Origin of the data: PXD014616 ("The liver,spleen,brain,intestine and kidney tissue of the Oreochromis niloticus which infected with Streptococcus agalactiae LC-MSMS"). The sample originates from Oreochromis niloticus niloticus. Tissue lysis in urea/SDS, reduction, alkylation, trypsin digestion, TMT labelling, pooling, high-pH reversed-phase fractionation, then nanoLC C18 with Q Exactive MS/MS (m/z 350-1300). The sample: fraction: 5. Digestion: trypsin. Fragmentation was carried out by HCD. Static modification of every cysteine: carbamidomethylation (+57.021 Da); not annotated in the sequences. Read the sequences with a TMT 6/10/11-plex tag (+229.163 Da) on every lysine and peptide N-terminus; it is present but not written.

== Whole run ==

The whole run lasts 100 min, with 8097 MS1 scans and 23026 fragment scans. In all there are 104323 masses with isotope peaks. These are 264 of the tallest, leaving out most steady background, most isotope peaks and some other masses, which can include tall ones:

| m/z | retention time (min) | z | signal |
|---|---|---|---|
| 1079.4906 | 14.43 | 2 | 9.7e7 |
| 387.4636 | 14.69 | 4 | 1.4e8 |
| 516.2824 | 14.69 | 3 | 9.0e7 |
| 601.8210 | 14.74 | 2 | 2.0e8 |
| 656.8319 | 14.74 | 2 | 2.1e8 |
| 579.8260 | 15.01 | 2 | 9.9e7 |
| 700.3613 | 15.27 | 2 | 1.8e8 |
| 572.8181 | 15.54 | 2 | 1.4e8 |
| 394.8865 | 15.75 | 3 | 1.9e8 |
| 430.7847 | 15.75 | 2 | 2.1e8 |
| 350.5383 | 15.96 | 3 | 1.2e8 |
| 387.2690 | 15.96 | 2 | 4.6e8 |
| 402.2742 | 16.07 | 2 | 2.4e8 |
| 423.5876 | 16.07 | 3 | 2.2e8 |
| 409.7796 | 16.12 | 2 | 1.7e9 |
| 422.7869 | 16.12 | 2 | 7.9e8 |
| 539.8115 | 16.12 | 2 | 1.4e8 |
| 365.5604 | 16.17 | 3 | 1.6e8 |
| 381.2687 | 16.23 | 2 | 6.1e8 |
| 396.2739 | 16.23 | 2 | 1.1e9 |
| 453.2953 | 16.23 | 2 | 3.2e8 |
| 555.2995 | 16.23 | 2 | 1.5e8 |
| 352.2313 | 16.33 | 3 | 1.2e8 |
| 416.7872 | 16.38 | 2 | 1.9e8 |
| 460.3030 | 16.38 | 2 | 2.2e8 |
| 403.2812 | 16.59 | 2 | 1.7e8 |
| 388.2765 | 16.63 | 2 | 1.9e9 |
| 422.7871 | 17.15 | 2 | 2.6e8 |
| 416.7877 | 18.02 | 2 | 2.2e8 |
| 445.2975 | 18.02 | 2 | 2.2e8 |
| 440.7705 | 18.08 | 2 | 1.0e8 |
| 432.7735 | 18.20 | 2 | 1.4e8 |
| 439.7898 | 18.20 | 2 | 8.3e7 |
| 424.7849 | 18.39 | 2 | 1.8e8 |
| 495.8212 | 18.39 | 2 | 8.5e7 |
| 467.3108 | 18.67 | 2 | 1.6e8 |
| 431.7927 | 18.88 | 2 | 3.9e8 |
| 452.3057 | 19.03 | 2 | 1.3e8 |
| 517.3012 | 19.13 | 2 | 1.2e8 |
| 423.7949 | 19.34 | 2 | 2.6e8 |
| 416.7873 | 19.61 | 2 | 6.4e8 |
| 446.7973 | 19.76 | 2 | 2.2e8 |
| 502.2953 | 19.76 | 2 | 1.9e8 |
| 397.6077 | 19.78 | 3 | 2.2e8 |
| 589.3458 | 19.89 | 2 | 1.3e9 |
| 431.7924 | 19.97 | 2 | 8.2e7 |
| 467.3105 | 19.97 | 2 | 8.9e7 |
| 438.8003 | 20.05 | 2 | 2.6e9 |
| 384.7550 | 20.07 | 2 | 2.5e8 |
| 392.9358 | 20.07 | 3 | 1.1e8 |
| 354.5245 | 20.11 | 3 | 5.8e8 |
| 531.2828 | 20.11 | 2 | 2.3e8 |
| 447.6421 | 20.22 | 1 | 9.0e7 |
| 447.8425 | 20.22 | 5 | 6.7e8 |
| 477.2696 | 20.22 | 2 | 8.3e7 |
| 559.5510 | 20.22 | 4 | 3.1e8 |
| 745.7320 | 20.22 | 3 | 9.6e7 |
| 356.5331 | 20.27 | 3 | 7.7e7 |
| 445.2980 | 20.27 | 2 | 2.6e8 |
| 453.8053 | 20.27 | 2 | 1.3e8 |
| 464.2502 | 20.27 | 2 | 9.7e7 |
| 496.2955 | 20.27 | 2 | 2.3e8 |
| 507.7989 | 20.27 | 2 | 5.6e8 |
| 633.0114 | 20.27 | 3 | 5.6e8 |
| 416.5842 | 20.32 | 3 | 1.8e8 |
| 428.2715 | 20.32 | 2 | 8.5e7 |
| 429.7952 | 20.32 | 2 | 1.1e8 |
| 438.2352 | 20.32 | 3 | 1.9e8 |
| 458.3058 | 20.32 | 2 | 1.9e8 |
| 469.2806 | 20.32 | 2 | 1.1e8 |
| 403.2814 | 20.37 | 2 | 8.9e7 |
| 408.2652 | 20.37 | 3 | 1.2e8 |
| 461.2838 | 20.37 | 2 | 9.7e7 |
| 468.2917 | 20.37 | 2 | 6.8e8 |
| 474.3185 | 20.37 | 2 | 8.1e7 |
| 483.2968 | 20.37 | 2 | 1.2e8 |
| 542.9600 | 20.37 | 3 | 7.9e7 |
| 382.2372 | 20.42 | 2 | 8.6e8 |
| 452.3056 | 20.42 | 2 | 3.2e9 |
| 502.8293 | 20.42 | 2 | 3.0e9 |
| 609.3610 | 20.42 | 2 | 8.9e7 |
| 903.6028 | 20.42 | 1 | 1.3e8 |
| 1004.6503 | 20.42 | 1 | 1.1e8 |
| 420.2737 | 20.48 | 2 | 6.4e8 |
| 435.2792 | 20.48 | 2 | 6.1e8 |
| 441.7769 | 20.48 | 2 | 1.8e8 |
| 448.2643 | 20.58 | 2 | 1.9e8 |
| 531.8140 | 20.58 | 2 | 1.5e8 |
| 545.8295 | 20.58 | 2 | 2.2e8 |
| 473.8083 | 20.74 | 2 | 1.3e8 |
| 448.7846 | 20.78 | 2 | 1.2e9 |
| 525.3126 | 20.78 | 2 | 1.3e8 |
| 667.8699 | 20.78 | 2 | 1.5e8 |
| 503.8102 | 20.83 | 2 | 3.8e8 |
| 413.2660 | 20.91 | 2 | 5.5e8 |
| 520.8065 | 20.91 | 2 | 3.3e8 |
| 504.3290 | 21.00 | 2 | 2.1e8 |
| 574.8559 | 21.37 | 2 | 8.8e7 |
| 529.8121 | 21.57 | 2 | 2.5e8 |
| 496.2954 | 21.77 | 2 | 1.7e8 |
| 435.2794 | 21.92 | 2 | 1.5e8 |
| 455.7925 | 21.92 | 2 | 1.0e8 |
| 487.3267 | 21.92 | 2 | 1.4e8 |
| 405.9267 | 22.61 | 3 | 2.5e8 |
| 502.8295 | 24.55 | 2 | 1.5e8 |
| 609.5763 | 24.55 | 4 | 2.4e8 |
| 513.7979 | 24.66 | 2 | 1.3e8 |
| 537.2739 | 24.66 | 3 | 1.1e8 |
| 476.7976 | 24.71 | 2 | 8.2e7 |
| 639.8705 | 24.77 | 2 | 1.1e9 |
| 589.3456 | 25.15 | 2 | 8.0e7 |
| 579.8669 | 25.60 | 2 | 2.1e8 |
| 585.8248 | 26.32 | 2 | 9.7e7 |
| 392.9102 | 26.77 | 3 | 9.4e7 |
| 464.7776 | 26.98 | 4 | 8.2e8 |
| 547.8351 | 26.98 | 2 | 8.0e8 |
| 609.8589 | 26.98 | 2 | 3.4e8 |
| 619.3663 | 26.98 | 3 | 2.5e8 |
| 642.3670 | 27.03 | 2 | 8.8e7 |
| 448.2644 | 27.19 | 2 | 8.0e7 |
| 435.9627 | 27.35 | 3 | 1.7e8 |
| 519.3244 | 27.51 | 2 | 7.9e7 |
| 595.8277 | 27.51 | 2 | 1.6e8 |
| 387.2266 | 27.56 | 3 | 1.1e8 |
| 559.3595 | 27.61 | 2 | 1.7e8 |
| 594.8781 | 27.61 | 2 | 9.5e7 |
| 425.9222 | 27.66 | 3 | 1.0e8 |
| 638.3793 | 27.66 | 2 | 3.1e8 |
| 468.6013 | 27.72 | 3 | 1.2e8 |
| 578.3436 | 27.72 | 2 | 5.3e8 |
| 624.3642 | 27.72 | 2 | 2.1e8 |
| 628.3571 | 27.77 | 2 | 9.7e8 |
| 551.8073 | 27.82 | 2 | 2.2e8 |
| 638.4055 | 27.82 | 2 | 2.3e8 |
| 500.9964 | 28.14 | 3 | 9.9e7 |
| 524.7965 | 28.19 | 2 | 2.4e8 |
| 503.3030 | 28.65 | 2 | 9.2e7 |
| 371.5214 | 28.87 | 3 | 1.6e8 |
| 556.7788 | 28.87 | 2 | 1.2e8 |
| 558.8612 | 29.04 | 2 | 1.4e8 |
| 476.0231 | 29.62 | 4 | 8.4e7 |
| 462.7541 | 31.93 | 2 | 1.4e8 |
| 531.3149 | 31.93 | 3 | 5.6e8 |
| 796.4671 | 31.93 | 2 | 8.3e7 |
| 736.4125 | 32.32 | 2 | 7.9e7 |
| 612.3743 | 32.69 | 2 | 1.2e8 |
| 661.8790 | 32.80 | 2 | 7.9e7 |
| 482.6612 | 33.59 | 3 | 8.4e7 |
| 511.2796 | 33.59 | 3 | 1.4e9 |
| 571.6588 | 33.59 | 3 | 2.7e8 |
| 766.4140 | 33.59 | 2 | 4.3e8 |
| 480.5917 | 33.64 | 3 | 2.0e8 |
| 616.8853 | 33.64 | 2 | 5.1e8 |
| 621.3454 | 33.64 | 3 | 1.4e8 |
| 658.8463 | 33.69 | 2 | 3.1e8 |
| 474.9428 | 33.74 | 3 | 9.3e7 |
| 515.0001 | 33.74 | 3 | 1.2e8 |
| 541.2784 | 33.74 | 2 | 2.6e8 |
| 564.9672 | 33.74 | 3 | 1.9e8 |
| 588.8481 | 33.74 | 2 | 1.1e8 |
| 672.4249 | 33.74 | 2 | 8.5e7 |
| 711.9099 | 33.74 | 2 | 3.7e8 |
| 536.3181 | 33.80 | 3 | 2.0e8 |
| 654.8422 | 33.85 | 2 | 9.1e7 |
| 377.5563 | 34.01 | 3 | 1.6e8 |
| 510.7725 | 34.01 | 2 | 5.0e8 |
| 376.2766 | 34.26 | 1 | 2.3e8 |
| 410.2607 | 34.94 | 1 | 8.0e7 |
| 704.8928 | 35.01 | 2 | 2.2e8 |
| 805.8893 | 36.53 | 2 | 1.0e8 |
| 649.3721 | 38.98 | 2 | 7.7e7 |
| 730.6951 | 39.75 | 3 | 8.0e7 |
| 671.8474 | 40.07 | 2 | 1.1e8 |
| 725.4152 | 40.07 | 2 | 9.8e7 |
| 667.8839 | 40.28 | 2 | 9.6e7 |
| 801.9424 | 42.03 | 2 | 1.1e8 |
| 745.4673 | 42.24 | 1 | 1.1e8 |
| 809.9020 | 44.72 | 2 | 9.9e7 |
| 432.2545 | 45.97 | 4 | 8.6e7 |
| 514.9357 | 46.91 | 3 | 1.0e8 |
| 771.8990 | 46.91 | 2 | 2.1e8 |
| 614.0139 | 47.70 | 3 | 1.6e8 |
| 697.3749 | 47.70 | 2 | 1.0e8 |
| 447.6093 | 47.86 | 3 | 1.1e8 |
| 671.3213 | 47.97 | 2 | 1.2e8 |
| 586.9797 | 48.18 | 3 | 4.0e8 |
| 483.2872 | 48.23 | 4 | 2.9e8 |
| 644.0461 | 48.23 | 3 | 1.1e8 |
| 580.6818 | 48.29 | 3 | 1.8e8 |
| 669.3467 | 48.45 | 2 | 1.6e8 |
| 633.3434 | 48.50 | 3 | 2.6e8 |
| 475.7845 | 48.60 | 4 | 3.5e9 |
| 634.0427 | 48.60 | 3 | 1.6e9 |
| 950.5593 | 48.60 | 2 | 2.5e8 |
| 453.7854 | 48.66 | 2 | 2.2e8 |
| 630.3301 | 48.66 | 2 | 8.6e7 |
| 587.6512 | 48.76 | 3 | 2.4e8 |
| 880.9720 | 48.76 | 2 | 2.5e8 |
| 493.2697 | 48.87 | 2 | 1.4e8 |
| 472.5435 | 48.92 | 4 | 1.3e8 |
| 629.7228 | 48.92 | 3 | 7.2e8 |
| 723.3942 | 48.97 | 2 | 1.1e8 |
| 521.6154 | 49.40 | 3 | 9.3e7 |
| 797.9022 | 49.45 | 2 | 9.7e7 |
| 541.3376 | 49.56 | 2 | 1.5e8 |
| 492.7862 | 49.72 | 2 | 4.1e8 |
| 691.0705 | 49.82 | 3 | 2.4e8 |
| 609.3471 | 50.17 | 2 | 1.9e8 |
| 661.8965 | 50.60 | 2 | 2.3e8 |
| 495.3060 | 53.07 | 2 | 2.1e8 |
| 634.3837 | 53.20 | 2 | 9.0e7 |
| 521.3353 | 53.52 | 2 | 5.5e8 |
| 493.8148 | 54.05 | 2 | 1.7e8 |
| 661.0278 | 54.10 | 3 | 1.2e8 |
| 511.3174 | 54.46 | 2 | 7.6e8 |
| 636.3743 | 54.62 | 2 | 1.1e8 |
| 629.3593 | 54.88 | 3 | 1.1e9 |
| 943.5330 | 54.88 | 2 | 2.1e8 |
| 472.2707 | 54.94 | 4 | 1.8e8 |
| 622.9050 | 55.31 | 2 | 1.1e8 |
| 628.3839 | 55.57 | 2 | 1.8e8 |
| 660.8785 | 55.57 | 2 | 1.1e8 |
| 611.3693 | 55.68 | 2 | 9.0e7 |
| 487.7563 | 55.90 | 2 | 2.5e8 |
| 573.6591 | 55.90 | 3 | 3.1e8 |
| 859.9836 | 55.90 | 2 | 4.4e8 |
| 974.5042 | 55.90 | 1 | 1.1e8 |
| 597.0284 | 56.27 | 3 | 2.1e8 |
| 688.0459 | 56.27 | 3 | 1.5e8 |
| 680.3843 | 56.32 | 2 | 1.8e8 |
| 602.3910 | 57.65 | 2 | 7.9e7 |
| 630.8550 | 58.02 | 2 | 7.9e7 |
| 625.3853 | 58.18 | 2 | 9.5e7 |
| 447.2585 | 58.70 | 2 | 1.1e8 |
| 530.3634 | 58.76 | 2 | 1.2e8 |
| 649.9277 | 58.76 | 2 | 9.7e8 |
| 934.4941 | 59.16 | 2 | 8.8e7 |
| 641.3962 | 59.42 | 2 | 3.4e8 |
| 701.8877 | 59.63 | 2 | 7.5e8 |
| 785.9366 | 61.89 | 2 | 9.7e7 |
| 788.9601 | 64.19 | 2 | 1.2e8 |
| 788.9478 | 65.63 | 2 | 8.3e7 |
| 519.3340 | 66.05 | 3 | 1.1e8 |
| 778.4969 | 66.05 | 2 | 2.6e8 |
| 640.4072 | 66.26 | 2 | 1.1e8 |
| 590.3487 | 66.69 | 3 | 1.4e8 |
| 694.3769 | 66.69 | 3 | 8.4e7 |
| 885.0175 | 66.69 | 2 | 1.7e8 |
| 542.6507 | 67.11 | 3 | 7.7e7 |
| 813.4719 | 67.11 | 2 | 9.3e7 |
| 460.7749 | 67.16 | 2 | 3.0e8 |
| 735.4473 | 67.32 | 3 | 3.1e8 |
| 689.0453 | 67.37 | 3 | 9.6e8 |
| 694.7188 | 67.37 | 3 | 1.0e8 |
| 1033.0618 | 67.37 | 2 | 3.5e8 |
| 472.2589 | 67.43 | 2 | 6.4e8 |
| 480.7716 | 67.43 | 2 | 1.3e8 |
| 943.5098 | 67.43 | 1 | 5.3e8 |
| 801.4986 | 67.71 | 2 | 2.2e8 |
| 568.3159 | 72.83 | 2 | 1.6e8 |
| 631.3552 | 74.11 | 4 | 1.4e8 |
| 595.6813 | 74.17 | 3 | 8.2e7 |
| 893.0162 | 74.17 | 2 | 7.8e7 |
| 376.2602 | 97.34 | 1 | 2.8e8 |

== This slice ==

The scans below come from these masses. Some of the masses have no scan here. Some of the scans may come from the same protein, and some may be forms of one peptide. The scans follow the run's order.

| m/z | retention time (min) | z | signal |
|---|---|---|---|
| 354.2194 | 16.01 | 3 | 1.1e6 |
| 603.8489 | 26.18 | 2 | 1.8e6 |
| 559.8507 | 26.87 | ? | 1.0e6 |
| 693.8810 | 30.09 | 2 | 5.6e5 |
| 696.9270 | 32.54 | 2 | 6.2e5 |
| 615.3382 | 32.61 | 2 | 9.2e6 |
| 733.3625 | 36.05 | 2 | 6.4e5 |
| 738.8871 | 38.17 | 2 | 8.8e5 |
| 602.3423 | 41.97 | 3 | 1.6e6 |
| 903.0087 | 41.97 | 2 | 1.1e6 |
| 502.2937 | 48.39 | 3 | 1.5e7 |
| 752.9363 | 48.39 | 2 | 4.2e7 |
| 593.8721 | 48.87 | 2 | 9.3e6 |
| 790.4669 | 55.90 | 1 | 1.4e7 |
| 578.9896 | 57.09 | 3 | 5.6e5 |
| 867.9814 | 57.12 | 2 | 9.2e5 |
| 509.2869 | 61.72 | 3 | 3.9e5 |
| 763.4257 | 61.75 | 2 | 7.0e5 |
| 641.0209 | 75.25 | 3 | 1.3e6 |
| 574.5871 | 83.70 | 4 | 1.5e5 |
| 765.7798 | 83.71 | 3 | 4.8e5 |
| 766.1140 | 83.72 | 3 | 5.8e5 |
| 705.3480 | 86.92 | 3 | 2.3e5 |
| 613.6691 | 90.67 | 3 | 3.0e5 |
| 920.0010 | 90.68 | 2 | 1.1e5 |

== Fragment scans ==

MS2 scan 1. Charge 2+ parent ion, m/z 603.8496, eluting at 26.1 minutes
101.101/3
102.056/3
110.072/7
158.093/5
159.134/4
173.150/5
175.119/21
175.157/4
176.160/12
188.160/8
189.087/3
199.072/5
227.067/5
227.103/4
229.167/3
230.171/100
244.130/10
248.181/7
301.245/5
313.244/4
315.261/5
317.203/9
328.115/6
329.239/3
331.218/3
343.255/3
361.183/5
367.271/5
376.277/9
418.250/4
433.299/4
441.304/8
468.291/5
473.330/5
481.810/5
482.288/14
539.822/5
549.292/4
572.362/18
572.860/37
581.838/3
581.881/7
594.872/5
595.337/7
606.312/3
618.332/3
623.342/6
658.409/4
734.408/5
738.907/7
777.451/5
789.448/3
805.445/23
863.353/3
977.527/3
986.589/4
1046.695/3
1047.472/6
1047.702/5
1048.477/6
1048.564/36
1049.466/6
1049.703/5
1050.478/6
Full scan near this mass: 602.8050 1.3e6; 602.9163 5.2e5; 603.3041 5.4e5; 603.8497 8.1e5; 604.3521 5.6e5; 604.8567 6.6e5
First choice: STMGKPQ (0.60)
Assignments: 230.17 -> cleaved tag; 482.29 -> b5²⁺; 244.13 -> y2; 317.20 -> b1; 595.34 -> p-NH3²⁺; 658.41 -> y4; 549.29 -> b3; 418.25 -> b2; 227.10 -> y2-NH3; 606.31 -> b4; 789.45 -> y5

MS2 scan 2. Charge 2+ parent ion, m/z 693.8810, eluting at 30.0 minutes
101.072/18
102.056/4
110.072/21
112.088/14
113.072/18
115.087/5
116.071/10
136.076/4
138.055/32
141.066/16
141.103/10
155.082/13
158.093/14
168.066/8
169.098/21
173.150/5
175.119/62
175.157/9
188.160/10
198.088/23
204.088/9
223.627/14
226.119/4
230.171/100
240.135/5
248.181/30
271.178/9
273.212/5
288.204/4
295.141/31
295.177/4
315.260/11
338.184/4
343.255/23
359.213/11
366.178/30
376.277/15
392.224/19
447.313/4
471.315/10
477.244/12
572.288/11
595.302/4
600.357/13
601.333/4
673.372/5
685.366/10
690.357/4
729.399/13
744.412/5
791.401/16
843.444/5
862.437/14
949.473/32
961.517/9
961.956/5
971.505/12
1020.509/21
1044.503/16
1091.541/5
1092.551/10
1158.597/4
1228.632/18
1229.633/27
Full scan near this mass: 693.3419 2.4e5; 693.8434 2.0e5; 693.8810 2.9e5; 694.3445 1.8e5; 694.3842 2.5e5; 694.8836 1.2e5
First choice: LQEENQQLR (0.99)
Assignments: 230.17 -> cleaved tag; 175.12 -> y1; 343.26 -> b1; 101.07 -> immonium Q; 1044.50 -> y8; 158.09 -> y1-NH3; 112.09 -> immonium R-NH3; 729.40 -> b4; 600.36 -> b3; 971.51 -> b6; 315.26 -> a1; 471.32 -> b2; 685.37 -> p-NH3²⁺; 271.18 -> y2-NH3; 843.44 -> b5; 102.06 -> immonium E; 288.20 -> y2

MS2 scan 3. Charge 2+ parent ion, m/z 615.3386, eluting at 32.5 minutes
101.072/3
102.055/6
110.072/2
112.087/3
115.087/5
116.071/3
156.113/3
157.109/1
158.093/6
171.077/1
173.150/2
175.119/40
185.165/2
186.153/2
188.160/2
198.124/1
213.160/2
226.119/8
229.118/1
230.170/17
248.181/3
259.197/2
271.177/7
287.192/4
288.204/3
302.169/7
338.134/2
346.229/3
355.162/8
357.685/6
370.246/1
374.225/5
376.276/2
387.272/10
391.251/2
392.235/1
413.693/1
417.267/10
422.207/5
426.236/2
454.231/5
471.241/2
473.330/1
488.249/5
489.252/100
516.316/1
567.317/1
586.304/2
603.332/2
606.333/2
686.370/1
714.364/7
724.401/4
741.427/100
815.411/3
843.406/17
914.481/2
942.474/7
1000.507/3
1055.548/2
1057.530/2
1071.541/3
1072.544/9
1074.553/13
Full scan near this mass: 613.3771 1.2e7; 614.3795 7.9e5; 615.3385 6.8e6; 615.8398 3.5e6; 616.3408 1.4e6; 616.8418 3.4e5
First choice: GSDPQEVLR (0.99)
Assignments: 489.25 -> b3; 741.43 -> y6; 175.12 -> y1; 230.17 -> cleaved tag; 843.41 -> b6; 387.27 -> y3; 226.12 -> internal PQ; 355.16 -> internal PQE; 271.18 -> y2-NH3; 942.47 -> b7; 714.36 -> b5; 158.09 -> y1-NH3; 102.06 -> immonium E; 454.23 -> internal PQEV; 374.23 -> b2; 724.40 -> y6-NH3; 287.19 -> b1; 815.41 -> a6; 112.09 -> immonium R-NH3; 346.23 -> a2; 288.20 -> y2; 101.07 -> immonium Q; 586.30 -> b4; 185.17 -> internal VL-CO; 213.16 -> internal VL; 606.33 -> p-H2O²⁺; 914.48 -> a7; 259.20 -> a1; 471.24 -> b3-H2O; 686.37 -> a5; 516.32 -> y4; 567.32 -> internal PQEVL; 370.25 -> y3-NH3; 157.11 -> y1-H2O; 198.12 -> internal PQ-CO; 229.12 -> internal EV

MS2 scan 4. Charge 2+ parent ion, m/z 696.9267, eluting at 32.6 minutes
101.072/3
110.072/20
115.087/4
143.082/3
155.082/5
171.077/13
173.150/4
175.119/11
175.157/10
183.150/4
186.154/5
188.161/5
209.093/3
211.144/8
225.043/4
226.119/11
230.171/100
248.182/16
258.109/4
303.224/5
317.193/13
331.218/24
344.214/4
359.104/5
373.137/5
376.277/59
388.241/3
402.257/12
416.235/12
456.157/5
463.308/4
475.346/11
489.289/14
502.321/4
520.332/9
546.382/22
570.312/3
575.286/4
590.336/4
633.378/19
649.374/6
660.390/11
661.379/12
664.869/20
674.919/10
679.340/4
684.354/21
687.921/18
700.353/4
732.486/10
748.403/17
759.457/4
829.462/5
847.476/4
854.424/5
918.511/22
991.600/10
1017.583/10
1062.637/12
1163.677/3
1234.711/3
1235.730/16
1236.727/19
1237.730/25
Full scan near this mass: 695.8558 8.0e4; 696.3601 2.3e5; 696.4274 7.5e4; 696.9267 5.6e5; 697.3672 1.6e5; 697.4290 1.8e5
First choice: TASTASVAVK (0.99)
Assignments: 230.17 -> cleaved tag; 376.28 -> y1; 331.22 -> b1; 918.51 -> b8; 546.38 -> y3; 633.38 -> a5; 687.92 -> p-H2O²⁺; 748.40 -> b6; 489.29 -> b3; 402.26 -> b2; 661.38 -> b5; 1062.64 -> y9; 475.35 -> y2; 1017.58 -> b9; 732.49 -> y5; 991.60 -> y8; 303.22 -> a1; 829.46 -> b7-H2O; 847.48 -> b7; 590.34 -> b4

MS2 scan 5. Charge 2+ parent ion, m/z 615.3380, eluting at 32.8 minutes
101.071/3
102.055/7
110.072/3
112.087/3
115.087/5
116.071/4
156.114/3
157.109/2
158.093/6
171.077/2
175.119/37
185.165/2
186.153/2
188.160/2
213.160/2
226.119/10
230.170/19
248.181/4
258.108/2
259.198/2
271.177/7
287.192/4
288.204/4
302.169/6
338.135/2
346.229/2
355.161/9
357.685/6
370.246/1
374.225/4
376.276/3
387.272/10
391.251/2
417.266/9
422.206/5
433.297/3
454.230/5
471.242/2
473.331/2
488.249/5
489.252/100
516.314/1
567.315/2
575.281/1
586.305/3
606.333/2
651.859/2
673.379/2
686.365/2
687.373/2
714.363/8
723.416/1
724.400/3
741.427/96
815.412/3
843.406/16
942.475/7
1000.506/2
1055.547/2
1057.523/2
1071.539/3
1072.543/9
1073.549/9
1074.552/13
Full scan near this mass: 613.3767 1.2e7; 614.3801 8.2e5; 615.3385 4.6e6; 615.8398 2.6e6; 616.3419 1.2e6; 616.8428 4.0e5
Same precursor as scan 3 and at about the same time. Shared peaks include scan 3's b5, b6, b7, y1, y2, y3, y4 and y6.
First choice: GSDPQEVLR (0.99)
Assignments: 489.25 -> b3; 741.43 -> y6; 175.12 -> y1; 230.17 -> cleaved tag; 843.41 -> b6; 387.27 -> y3; 226.12 -> internal PQ; 355.16 -> internal PQE; 714.36 -> b5; 102.06 -> immonium E; 271.18 -> y2-NH3; 942.48 -> b7; 158.09 -> y1-NH3; 454.23 -> internal PQEV; 374.23 -> b2; 287.19 -> b1; 288.20 -> y2; 724.40 -> y6-NH3; 112.09 -> immonium R-NH3; 815.41 -> a6; 101.07 -> immonium Q; 586.31 -> b4; 346.23 -> a2; 567.32 -> internal PQEVL; 213.16 -> internal VL; 258.11 -> internal QE; 471.24 -> b3-H2O; 686.37 -> a5; 185.17 -> internal VL-CO; 606.33 -> p-H2O²⁺; 259.20 -> a1; 157.11 -> y1-H2O; 370.25 -> y3-NH3; 516.31 -> y4; 723.42 -> y6-H2O

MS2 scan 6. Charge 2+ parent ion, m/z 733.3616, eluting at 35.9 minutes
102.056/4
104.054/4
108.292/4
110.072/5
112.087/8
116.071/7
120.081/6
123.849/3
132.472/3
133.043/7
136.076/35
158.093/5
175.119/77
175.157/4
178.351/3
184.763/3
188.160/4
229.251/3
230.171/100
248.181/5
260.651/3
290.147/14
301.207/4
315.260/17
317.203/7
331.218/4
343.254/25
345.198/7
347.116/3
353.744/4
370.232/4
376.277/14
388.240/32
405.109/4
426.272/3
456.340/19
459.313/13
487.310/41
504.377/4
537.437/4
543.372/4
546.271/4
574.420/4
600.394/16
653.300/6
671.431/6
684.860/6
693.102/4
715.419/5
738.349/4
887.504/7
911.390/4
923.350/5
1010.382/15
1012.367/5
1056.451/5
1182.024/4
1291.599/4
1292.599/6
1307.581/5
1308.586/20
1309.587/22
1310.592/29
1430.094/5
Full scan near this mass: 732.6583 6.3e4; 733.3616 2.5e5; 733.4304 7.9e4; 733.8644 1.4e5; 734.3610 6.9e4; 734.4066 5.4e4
First choice: LLSQSECEDR (0.99)
Assignments: 230.17 -> cleaved tag; 175.12 -> y1; 343.25 -> b1; 456.34 -> b2; 315.26 -> a1; 1010.38 -> y8; 290.15 -> y2; 112.09 -> immonium R-NH3; 887.50 -> b6; 133.04 -> immonium C(cam); 1292.60 -> b9 13C; 671.43 -> b4; 923.35 -> y7; 158.09 -> y1-NH3; 405.11 -> internal CED; 1291.60 -> b9; 102.06 -> immonium E; 543.37 -> b3

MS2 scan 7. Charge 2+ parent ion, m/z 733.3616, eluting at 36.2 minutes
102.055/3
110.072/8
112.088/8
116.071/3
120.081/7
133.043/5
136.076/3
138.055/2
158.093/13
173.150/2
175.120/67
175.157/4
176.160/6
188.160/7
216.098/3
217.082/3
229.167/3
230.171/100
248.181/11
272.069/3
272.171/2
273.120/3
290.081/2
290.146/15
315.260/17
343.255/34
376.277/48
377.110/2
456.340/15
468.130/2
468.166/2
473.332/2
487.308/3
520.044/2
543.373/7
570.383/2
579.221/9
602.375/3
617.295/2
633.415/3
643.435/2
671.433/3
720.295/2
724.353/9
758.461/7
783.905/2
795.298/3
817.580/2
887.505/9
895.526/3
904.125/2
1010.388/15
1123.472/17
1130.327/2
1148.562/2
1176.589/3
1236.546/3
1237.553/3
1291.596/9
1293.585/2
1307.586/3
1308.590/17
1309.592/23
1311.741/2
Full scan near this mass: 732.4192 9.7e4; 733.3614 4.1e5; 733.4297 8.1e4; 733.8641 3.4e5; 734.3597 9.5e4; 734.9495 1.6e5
Same precursor as scan 6 and at about the same time. Recurring here: that scan's b2, b3, b4, b6, b9, y1, y2 and y8.
First choice: LLSQSECEDR (0.99)
Assignments: 230.17 -> cleaved tag; 175.12 -> y1; 343.26 -> b1; 315.26 -> a1; 1123.47 -> y9; 290.15 -> y2; 1010.39 -> y8; 456.34 -> b2; 158.09 -> y1-NH3; 579.22 -> y4; 1291.60 -> b9; 887.51 -> b6; 724.35 -> p-H2O²⁺; 112.09 -> immonium R-NH3; 543.37 -> b3; 758.46 -> b5; 133.04 -> immonium C(cam); 273.12 -> y2-NH3; 102.06 -> immonium E; 671.43 -> b4; 216.10 -> internal SQ; 795.30 -> y6; 217.08 -> internal SE; 1176.59 -> b8; 272.07 -> internal EC-H2O; 643.44 -> a4; 290.08 -> internal EC

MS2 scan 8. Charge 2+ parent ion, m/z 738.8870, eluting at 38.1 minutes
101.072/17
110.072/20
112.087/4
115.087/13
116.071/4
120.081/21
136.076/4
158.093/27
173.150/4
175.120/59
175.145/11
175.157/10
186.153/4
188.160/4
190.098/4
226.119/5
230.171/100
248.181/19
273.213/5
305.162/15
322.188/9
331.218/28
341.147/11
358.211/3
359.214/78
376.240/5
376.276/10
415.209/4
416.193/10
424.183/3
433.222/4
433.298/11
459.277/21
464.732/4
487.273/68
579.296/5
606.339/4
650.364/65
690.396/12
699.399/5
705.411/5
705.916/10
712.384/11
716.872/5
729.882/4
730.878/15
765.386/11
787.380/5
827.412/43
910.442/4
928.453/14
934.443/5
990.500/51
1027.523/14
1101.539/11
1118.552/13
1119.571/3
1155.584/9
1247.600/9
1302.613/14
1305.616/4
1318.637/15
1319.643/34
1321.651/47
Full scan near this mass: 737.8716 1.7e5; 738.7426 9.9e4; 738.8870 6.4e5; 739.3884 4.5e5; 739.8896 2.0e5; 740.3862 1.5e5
First choice: EQPQDTVQFR (0.99)
Assignments: 230.17 -> cleaved tag; 359.21 -> b1; 487.27 -> b2; 650.36 -> y5; 175.12 -> y1; 990.50 -> y8; 827.41 -> b5; 331.22 -> a1; 158.09 -> y1-NH3; 459.28 -> a2; 120.08 -> immonium F; 101.07 -> immonium Q; 305.16 -> y2-NH3; 928.45 -> b6; 1027.52 -> b7; 1118.55 -> y9; 712.38 -> b4; 341.15 -> internal PQD; 765.39 -> y6; 1101.54 -> y9-NH3; 322.19 -> y2; 1155.58 -> b8; 226.12 -> internal QP; 433.22 -> y3-NH3; 729.88 -> p-H2O²⁺; 112.09 -> immonium R-NH3; 910.44 -> b6-H2O

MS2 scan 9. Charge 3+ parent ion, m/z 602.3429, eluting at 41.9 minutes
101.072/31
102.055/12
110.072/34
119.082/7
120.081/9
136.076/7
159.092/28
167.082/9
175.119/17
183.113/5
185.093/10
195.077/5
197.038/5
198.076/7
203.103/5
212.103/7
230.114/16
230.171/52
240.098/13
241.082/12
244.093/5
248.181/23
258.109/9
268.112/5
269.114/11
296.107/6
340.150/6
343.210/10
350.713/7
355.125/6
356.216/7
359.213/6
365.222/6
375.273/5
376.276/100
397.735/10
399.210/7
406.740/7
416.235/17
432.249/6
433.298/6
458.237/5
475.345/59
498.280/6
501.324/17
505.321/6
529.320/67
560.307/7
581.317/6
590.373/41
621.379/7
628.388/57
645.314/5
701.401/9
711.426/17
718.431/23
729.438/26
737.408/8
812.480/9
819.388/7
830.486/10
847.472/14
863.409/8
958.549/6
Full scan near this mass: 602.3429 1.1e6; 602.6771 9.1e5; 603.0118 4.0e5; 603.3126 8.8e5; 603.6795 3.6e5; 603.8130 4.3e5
First choice: EGIVTTQEQDVK (0.99)
Assignments: 376.28 -> y1; 529.32 -> b3; 475.35 -> y2; 628.39 -> b4; 230.17 -> cleaved tag; 590.37 -> y3; 101.07 -> immonium Q; 729.44 -> b5; 718.43 -> y4; 501.32 -> a3; 711.43 -> b5-H2O; 416.24 -> b2; 230.11 -> internal TQ; 847.47 -> y5; 240.10 -> internal QE-H2O; 102.06 -> immonium E; 830.49 -> b6; 185.09 -> internal TT-H2O; 258.11 -> internal QE; 701.40 -> y4-NH3; 812.48 -> b6-H2O; 212.10 -> internal TQ-H2O; 350.71 -> y4-H2O²⁺; 359.21 -> b1; 958.55 -> b7; 203.10 -> internal TT; 244.09 -> internal QD

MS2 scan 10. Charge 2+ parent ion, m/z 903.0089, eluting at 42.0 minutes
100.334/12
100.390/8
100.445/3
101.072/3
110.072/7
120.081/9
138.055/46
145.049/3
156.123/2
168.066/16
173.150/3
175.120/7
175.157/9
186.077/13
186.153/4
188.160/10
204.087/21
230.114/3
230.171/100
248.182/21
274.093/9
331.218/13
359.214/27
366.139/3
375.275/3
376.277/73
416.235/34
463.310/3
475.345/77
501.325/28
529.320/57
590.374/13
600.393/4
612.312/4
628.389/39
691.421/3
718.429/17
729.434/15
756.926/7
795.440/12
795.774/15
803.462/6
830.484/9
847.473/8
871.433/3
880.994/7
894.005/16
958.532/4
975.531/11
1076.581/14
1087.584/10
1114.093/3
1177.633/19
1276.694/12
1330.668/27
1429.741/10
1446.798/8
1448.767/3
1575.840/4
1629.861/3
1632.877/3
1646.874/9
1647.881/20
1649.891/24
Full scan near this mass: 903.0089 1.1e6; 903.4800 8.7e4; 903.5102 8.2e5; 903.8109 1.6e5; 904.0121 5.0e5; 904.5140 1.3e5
Same neutral mass as scan 9, at another charge and at about the same time. The peaks in common include scan 9's b4, b5, b6, y1, y2, y3, y4 and y5.
First choice: EGIVTTQEQDVK (0.99)
Assignments: 230.17 -> cleaved tag; 475.35 -> y2; 376.28 -> y1; 529.32 -> b3; 628.39 -> b4; 416.24 -> b2; 501.33 -> a3; 1330.67 -> b10; 359.21 -> b1; 1177.63 -> y8; 718.43 -> y4; 894.01 -> p-H2O²⁺; 729.43 -> b5; 1076.58 -> y7; 590.37 -> y3; 331.22 -> a1; 1276.69 -> y9; 975.53 -> y6; 1087.58 -> b8; 1429.74 -> b11; 830.48 -> b6; 1446.80 -> y11; 847.47 -> y5; 600.39 -> a4; 230.11 -> internal TQ; 101.07 -> immonium Q

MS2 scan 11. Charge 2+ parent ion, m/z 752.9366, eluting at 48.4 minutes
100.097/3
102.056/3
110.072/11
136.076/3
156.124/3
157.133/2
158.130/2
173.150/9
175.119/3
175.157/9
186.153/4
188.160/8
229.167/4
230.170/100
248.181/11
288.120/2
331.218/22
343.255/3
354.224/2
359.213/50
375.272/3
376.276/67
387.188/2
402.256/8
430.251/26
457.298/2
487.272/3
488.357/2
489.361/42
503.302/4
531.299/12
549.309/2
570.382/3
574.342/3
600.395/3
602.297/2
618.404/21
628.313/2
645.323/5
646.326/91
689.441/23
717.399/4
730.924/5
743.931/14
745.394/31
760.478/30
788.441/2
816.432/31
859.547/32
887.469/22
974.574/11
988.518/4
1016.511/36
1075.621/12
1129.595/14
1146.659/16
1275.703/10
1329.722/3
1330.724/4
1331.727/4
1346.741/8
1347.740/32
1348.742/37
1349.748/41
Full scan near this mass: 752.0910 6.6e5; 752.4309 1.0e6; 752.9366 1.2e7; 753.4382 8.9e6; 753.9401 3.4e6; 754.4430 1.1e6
First choice: EATDVAAEIK (0.99)
Assignments: 230.17 -> cleaved tag; 646.33 -> b4; 376.28 -> y1; 359.21 -> b1; 489.36 -> y2; 1016.51 -> b8; 859.55 -> y6; 745.39 -> b5; 816.43 -> b6; 760.48 -> y5; 430.25 -> b2; 689.44 -> y4; 887.47 -> b7; 331.22 -> a1; 618.40 -> y3; 1146.66 -> y9; 1129.60 -> b9; 743.93 -> p-H2O²⁺; 1075.62 -> y8; 531.30 -> b3; 974.57 -> y7; 402.26 -> a2; 503.30 -> a3; 988.52 -> a8; 717.40 -> a5; 102.06 -> immonium E; 600.40 -> y3-H2O; 788.44 -> a6; 288.12 -> internal ATD; 628.31 -> b4-H2O; 387.19 -> internal ATDV

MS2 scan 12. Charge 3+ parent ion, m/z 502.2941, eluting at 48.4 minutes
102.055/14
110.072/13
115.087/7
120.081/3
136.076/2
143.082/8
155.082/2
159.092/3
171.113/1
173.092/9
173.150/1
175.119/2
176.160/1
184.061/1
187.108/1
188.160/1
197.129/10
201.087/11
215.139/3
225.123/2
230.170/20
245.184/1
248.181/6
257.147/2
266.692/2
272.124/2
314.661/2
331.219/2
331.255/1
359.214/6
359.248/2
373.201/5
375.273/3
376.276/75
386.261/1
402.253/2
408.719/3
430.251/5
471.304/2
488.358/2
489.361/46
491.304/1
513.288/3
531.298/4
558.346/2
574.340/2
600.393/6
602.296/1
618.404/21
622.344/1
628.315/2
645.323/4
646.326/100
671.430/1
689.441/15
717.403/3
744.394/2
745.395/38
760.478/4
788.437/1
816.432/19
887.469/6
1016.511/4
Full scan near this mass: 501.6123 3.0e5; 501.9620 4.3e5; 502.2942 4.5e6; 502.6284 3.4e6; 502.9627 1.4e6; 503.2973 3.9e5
The same neutral mass as scan 11, in a different charge state and at about the same time. Recurring here: scan 11's b6, b7, b8, y1, y2, y3, y4 and y5.
First choice: EATDVAAEIK (0.99)
Assignments: 646.33 -> b4; 376.28 -> y1; 489.36 -> y2; 745.40 -> b5; 618.40 -> y3; 230.17 -> cleaved tag; 816.43 -> b6; 689.44 -> y4; 102.06 -> immonium E; 201.09 -> internal AE; 173.09 -> internal AT; 143.08 -> internal AA; 115.09 -> internal AA-CO; 600.39 -> y3-H2O; 887.47 -> b7; 359.21 -> b1; 430.25 -> b2; 760.48 -> y5; 531.30 -> b3; 1016.51 -> b8; 717.40 -> a5; 513.29 -> b3-H2O; 272.12 -> internal AAE; 155.08 -> internal AT-H2O; 402.25 -> a2; 331.22 -> a1; 628.32 -> b4-H2O; 359.25 -> y1-NH3; 788.44 -> a6; 245.18 -> y2²⁺; 671.43 -> y4-H2O; 171.11 -> internal VA

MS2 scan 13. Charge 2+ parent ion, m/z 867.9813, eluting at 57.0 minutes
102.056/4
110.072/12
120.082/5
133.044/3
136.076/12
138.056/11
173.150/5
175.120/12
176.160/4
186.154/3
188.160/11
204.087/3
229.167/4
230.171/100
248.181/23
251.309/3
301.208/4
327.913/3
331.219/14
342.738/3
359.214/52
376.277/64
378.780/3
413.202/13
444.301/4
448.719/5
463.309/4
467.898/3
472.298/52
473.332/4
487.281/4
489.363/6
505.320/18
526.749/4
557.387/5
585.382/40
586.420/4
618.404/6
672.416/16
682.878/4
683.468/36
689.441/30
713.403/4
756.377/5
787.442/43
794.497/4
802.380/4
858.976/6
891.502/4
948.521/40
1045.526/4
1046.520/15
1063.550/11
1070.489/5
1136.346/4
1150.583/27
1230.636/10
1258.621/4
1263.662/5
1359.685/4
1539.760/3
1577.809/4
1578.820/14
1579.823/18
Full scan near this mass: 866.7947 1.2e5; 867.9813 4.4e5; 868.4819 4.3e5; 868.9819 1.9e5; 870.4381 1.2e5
First choice: ELISN(deam)GSDALEK (0.99)
Assignments: 230.17 -> cleaved tag; 376.28 -> y1; 472.30 -> b2; 359.21 -> b1; 787.44 -> b5; 948.52 -> y7; 585.38 -> b3; 689.44 -> y4; 1150.58 -> y9; 505.32 -> y2; 672.42 -> b4; 1046.52 -> b8; 331.22 -> a1; 1063.55 -> y8; 1230.64 -> b10; 858.98 -> p-H2O²⁺; 618.40 -> y3; 1263.66 -> y10; 557.39 -> a3; 891.50 -> y6; 102.06 -> immonium E; 444.30 -> a2; 1359.69 -> b11

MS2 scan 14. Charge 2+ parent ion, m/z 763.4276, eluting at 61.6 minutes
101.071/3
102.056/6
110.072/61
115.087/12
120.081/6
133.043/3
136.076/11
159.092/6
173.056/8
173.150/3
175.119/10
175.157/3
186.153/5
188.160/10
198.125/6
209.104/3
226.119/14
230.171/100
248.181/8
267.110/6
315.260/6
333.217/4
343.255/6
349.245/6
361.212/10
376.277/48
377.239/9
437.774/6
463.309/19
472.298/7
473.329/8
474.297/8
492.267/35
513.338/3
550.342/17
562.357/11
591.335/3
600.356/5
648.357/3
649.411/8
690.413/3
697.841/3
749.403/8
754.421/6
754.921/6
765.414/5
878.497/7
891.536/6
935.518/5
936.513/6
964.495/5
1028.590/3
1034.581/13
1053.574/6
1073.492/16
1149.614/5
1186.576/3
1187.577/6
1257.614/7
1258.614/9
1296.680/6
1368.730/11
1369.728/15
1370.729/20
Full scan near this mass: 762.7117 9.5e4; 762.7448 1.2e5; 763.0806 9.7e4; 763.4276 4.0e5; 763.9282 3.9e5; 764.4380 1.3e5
First choice: FDVGTSQWK (0.99)
Assignments: 230.17 -> cleaved tag; 376.28 -> y1; 492.27 -> b2; 1034.58 -> y7; 562.36 -> y2; 377.24 -> b1; 749.40 -> b5; 878.50 -> y5; 754.92 -> p-H2O²⁺ 13C; 120.08 -> immonium F; 754.42 -> p-H2O²⁺; 349.25 -> a1; 159.09 -> immonium W; 1149.61 -> y8; 964.50 -> b7; 935.52 -> y6; 101.07 -> immonium Q; 591.34 -> b3; 690.41 -> y3; 648.36 -> b4

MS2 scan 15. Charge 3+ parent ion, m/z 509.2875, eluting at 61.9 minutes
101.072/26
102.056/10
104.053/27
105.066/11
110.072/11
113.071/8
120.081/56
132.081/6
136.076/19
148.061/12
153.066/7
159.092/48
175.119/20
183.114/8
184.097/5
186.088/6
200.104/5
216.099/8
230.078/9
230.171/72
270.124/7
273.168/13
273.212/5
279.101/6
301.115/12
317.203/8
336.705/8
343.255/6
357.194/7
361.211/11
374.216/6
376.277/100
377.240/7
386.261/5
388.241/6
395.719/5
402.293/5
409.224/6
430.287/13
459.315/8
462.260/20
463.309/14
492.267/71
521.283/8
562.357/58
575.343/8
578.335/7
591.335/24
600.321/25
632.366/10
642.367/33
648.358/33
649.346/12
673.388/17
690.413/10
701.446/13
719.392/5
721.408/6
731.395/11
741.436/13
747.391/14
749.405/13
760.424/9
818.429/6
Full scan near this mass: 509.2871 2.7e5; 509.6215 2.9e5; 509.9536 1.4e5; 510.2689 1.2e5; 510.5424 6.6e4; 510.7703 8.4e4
The same neutral mass as scan 14, at another charge and at about the same time. Recurring here: scan 14's b1, b2, b3, b4, b5, y1, y2 and y3.
First choice: FDVGTSQWK (0.99)
Assignments: 376.28 -> y1; 230.17 -> cleaved tag; 492.27 -> b2; 562.36 -> y2; 120.08 -> immonium F; 159.09 -> immonium W; 648.36 -> b4; 101.07 -> immonium Q; 591.34 -> b3; 673.39 -> y3-NH3; 273.17 -> y2-NH3²⁺; 749.41 -> b5; 731.40 -> b5-H2O; 690.41 -> y3; 760.42 -> y4-NH3; 216.10 -> internal SQ; 377.24 -> b1; 721.41 -> a5; 818.43 -> b6-H2O

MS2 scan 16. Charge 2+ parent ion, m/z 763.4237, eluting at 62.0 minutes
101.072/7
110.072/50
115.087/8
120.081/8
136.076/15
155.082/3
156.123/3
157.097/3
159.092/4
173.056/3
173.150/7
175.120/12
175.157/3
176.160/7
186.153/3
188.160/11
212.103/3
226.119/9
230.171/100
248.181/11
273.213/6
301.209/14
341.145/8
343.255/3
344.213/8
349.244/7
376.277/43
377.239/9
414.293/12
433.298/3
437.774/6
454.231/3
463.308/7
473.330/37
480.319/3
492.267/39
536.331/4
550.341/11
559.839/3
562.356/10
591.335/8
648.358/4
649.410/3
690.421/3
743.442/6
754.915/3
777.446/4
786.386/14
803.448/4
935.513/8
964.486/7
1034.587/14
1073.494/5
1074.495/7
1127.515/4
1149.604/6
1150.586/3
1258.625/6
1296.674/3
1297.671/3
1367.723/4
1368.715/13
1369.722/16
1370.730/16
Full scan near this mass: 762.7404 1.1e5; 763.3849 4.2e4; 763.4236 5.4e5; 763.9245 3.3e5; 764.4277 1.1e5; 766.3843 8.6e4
The same precursor as scan 14 and at about the same time. Recurring here: that scan's b4, b7, y1, y2, y3, y6, y7 and y8.
First choice: FDVGTSQWK (0.99)
Assignments: 230.17 -> cleaved tag; 376.28 -> y1; 492.27 -> b2; 1034.59 -> y7; 562.36 -> y2; 377.24 -> b1; 935.51 -> y6; 120.08 -> immonium F; 591.34 -> b3; 101.07 -> immonium Q; 349.24 -> a1; 964.49 -> b7; 1149.60 -> y8; 159.09 -> immonium W; 648.36 -> b4; 777.45 -> y4; 1150.59 -> b8; 690.42 -> y3; 754.92 -> p-NH3²⁺

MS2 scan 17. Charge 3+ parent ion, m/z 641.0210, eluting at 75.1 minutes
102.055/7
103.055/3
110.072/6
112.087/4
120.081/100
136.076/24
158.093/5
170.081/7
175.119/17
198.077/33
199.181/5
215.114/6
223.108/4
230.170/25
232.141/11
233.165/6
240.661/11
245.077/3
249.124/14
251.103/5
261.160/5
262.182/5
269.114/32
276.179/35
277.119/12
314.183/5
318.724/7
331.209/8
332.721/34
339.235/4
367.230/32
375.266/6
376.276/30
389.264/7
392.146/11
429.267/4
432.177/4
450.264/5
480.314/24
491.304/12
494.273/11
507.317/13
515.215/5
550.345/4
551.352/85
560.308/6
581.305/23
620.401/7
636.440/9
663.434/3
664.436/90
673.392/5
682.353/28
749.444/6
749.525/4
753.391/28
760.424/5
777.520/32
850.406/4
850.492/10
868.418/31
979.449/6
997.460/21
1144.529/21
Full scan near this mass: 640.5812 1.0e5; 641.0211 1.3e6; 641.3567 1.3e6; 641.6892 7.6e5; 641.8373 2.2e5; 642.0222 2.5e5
First choice: HLALIFEDATSYVGR (0.99)
Assignments: 120.08 -> immonium F; 664.44 -> b4; 551.35 -> b3; 276.18 -> b3²⁺; 332.72 -> b4²⁺; 367.23 -> b1; 777.52 -> b5; 868.42 -> y8; 753.39 -> y7; 682.35 -> y6; 230.17 -> cleaved tag; 480.31 -> b2; 136.08 -> immonium Y; 581.31 -> y5; 1144.53 -> y10; 997.46 -> y9; 175.12 -> y1; 249.12 -> internal FE-CO; 277.12 -> internal FE; 232.14 -> y2; 392.15 -> internal FED; 494.27 -> y4; 240.66 -> b2²⁺; 636.44 -> a4; 331.21 -> y3; 389.26 -> b5²⁺; 102.06 -> immonium E; 233.17 -> internal IF-CO; 979.45 -> y9-H2O; 110.07 -> immonium H; 215.11 -> y2-NH3; 251.10 -> internal SY; 261.16 -> internal IF; 158.09 -> y1-NH3; 314.18 -> y3-NH3; 850.41 -> y8-H2O; 112.09 -> immonium R-NH3; 339.24 -> a1; 749.53 -> a5; 223.11 -> internal SY-CO; 245.08 -> internal ED

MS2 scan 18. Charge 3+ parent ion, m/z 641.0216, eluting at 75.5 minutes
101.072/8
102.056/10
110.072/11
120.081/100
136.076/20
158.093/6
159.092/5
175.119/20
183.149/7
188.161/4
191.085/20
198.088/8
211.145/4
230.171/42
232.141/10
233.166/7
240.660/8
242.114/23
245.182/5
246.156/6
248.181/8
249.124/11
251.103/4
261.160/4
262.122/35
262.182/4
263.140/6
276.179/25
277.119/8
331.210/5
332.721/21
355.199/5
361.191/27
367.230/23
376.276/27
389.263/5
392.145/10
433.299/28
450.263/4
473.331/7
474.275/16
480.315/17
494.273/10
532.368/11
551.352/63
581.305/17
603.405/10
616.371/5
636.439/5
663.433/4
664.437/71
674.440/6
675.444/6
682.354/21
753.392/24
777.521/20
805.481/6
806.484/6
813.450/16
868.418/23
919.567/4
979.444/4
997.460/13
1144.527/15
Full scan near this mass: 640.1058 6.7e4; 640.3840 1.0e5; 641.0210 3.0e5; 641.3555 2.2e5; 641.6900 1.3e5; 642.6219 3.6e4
Same precursor as scan 17 and at about the same time. Recurring here: that scan's y3, y4, y5, y6, y7, y8, y9 and y10.
First choice: HLALIFEDATSYVGR (0.99)
Assignments: 120.08 -> immonium F; 664.44 -> b4; 551.35 -> b3; 230.17 -> cleaved tag; 276.18 -> b3²⁺; 753.39 -> y7; 367.23 -> b1; 868.42 -> y8; 682.35 -> y6; 332.72 -> b4²⁺; 175.12 -> y1; 136.08 -> immonium Y; 777.52 -> b5; 480.32 -> b2; 581.31 -> y5; 1144.53 -> y10; 997.46 -> y9; 110.07 -> immonium H; 249.12 -> internal FE-CO; 102.06 -> immonium E; 232.14 -> y2; 392.15 -> internal FED; 494.27 -> y4; 240.66 -> b2²⁺; 277.12 -> internal FE; 233.17 -> internal IF-CO; 263.14 -> internal YV; 158.09 -> y1-NH3; 331.21 -> y3; 389.26 -> b5²⁺; 636.44 -> a4; 979.44 -> y9-H2O; 251.10 -> internal SY; 261.16 -> internal IF

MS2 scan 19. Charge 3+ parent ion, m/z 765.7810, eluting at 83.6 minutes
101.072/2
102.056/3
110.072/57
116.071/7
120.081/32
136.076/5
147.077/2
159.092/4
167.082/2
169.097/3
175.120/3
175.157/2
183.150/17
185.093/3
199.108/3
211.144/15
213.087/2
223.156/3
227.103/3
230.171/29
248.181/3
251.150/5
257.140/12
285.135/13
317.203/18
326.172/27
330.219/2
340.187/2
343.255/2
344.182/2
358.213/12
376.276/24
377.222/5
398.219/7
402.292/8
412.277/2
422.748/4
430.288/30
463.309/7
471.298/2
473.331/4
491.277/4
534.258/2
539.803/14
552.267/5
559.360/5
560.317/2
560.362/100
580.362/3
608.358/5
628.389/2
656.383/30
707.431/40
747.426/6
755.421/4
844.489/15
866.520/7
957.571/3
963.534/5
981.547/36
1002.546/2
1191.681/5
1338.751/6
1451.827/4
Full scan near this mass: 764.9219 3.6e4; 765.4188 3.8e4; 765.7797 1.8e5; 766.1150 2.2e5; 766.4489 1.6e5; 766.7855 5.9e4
First choice: SIPEPLDPLFIHFPSK (0.99)
Assignments: 560.36 -> y3; 110.07 -> immonium H; 707.43 -> y4; 981.55 -> b7; 120.08 -> immonium F; 430.29 -> b2; 656.38 -> b4; 230.17 -> cleaved tag; 326.17 -> internal PLD; 376.28 -> y1; 317.20 -> b1; 183.15 -> internal IP-CO; 211.14 -> internal IP; 844.49 -> y5; 285.14 -> internal HF; 358.21 -> internal PLF; 257.14 -> internal HF-CO; 402.29 -> a2; 463.31 -> y2; 398.22 -> internal FIH; 866.52 -> b6; 1338.75 -> b10; 251.15 -> internal IH; 608.36 -> internal PLFIH; 552.27 -> internal PEPLD; 963.53 -> b7-H2O; 1191.68 -> b9; 1451.83 -> b11; 755.42 -> internal PLFIHF; 422.75 -> y5²⁺; 223.16 -> y2-H2O²⁺; 185.09 -> internal PS; 957.57 -> y6; 199.11 -> internal PE-CO; 227.10 -> internal PE; 102.06 -> immonium E; 628.39 -> a4; 471.30 -> internal PLFI; 412.28 -> b2-H2O; 213.09 -> internal DP; 340.19 -> internal IPE; 167.08 -> internal PS-H2O

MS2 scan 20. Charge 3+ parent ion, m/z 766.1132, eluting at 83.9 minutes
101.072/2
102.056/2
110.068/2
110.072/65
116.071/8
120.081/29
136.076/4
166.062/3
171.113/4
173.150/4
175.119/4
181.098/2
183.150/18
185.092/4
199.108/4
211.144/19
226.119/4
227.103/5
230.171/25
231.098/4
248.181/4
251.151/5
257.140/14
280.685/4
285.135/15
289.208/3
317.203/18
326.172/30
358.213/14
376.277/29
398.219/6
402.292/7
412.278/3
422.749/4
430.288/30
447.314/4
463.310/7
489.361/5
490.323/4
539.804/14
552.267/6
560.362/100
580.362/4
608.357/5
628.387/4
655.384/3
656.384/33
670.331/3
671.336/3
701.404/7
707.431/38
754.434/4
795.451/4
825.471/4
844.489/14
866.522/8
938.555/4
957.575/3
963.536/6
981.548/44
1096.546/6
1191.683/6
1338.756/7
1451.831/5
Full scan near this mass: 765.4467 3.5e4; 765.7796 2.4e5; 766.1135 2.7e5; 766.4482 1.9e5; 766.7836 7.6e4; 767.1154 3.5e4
First choice: SIPEPLDPLFIHFPSK with an M+1 precursor (0.99)
Assignments: 560.36 -> y3; 110.07 -> immonium H; 981.55 -> b7; 707.43 -> y4; 656.38 -> b4; 430.29 -> b2; 326.17 -> internal PLD; 120.08 -> immonium F; 376.28 -> y1; 230.17 -> cleaved tag; 211.14 -> internal IP; 317.20 -> b1; 183.15 -> internal IP-CO; 285.14 -> internal HF; 257.14 -> internal HF-CO; 358.21 -> internal PLF; 844.49 -> y5; 866.52 -> b6; 463.31 -> y2; 1338.76 -> b10; 402.29 -> a2; 552.27 -> internal PEPLD; 963.54 -> b7-H2O; 1191.68 -> b9; 398.22 -> internal FIH; 1451.83 -> b11; 251.15 -> internal IH; 227.10 -> internal PE; 608.36 -> internal PLFIH; 422.75 -> y5²⁺; 628.39 -> a4; 280.69 -> y3²⁺; 199.11 -> internal PE-CO; 185.09 -> internal PS; 412.28 -> b2-H2O; 289.21 -> a1; 957.58 -> y6; 102.06 -> immonium E

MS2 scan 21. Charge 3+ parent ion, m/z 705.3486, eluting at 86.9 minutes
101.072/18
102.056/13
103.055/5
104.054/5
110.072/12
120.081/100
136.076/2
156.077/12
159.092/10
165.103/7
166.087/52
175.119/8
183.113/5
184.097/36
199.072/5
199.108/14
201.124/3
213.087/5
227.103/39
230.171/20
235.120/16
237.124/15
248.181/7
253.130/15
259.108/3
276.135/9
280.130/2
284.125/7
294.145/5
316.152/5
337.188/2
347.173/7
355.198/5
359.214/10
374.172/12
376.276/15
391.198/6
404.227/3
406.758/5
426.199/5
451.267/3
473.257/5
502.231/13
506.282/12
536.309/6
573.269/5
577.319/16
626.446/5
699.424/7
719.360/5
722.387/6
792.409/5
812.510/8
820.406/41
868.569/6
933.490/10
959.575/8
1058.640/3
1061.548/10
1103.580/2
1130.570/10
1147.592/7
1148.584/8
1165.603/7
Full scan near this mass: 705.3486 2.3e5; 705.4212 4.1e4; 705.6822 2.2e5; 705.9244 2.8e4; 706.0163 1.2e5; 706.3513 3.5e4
First choice: none found

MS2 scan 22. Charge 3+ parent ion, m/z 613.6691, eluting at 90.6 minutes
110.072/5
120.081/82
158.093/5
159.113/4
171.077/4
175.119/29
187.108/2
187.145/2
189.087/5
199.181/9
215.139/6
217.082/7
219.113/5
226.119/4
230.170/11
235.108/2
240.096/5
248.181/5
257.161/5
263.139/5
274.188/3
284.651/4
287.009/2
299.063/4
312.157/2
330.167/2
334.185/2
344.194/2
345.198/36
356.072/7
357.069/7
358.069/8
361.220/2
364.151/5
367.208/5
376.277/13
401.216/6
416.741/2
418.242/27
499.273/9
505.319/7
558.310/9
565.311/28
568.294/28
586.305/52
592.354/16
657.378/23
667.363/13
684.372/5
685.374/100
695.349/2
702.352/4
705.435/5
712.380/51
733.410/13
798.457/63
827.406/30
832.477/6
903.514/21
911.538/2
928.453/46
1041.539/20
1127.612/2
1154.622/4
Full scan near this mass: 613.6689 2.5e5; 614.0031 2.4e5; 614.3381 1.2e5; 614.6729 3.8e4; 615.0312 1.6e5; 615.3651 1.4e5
First choice: DPGSVLITDFFGSVR (0.99)
Assignments: 685.37 -> b5; 120.08 -> immonium F; 798.46 -> b6; 586.31 -> b4; 712.38 -> y6; 928.45 -> y8; 345.20 -> b1; 827.41 -> y7; 175.12 -> y1; 568.29 -> b4-H2O; 565.31 -> y5; 418.24 -> y4; 657.38 -> a5; 1041.54 -> y9; 667.36 -> b5-H2O; 230.17 -> cleaved tag; 558.31 -> a4; 499.27 -> b3; 217.08 -> internal TD; 215.14 -> internal IT; 401.22 -> y4-NH3; 364.15 -> internal TDF; 158.09 -> y1-NH3; 257.16 -> y2-NH3; 189.09 -> internal TD-CO; 1154.62 -> y10; 159.11 -> internal SV-CO; 274.19 -> y2; 187.15 -> internal IT-CO; 330.17 -> internal ITD; 312.16 -> internal ITD-H2O; 911.54 -> b7; 695.35 -> y6-NH3; 361.22 -> y3; 1127.61 -> b9; 187.11 -> internal SV; 344.19 -> y3-NH3

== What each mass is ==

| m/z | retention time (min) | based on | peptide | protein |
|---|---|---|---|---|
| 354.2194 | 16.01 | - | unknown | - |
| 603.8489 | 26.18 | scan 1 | STMGKPQ (uncertain) | RPL10A, if the peptide is right |
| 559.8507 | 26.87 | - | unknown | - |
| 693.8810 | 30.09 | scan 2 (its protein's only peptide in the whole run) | LQEENQQLR | RUFY2 (rests on one peptide) |
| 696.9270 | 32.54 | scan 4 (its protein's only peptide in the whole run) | TASTASVAVK | NASP (rests on one peptide) |
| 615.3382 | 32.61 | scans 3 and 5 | GSDPQEVLR | QSOX1 |
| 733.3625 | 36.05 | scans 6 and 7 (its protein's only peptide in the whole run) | LLSQSECEDR | GAA (rests on one peptide) |
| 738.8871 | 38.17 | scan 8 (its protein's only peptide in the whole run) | EQPQDTVQFR | MRPL23 (rests on one peptide) |
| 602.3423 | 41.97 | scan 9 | EGIVTTQEQDVK | TRAP1 |
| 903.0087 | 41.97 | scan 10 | EGIVTTQEQDVK | TRAP1 |
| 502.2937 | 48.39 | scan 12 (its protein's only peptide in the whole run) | EATDVAAEIK | NOP56 (rests on one peptide) |
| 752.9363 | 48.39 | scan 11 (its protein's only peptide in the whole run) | EATDVAAEIK | NOP56 (rests on one peptide) |
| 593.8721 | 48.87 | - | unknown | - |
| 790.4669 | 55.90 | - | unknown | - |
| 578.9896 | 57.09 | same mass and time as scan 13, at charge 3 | ELISN(deam)GSDALEK | TRAP1 |
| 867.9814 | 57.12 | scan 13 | ELISN(deam)GSDALEK | TRAP1 |
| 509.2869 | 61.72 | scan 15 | FDVGTSQWK | RANBP2 |
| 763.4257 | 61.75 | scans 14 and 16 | FDVGTSQWK | RANBP2 |
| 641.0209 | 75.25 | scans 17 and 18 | HLALIFEDATSYVGR | QSOX1 |
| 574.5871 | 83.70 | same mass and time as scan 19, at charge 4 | SIPEPLDPLFIHFPSK | RANBP2 |
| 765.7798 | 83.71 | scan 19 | SIPEPLDPLFIHFPSK | RANBP2 |
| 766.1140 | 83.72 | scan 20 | SIPEPLDPLFIHFPSK with an M+1 precursor | RANBP2 |
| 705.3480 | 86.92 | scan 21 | unknown | - |
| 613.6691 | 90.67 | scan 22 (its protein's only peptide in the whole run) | DPGSVLITDFFGSVR | PIGK (rests on one peptide) |
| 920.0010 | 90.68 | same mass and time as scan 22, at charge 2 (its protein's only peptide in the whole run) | DPGSVLITDFFGSVR | PIGK (rests on one peptide) |

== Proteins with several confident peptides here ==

- Scans 3, 5, 17 and 18: 2 peptides of Sulfhydryl oxidase (QSOX1, I3J0L8). These scans cover residues 196-210 and 433-441 of its 819 residues.
- Scans 9, 10 and 13: 2 peptides of Heat shock protein 75 kDa, mitochondrial (TRAP1, A0A669D3Z9). These scans cover residues 138-149 and 473-484 of its 727 residues.
- Scans 14, 15, 16, 19 and 20: 2 peptides of E3 SUMO-protein ligase RanBP2 (RANBP2, A0A669CRE8). These scans cover residues 630-645 and 1890-1898 of its 3035 residues.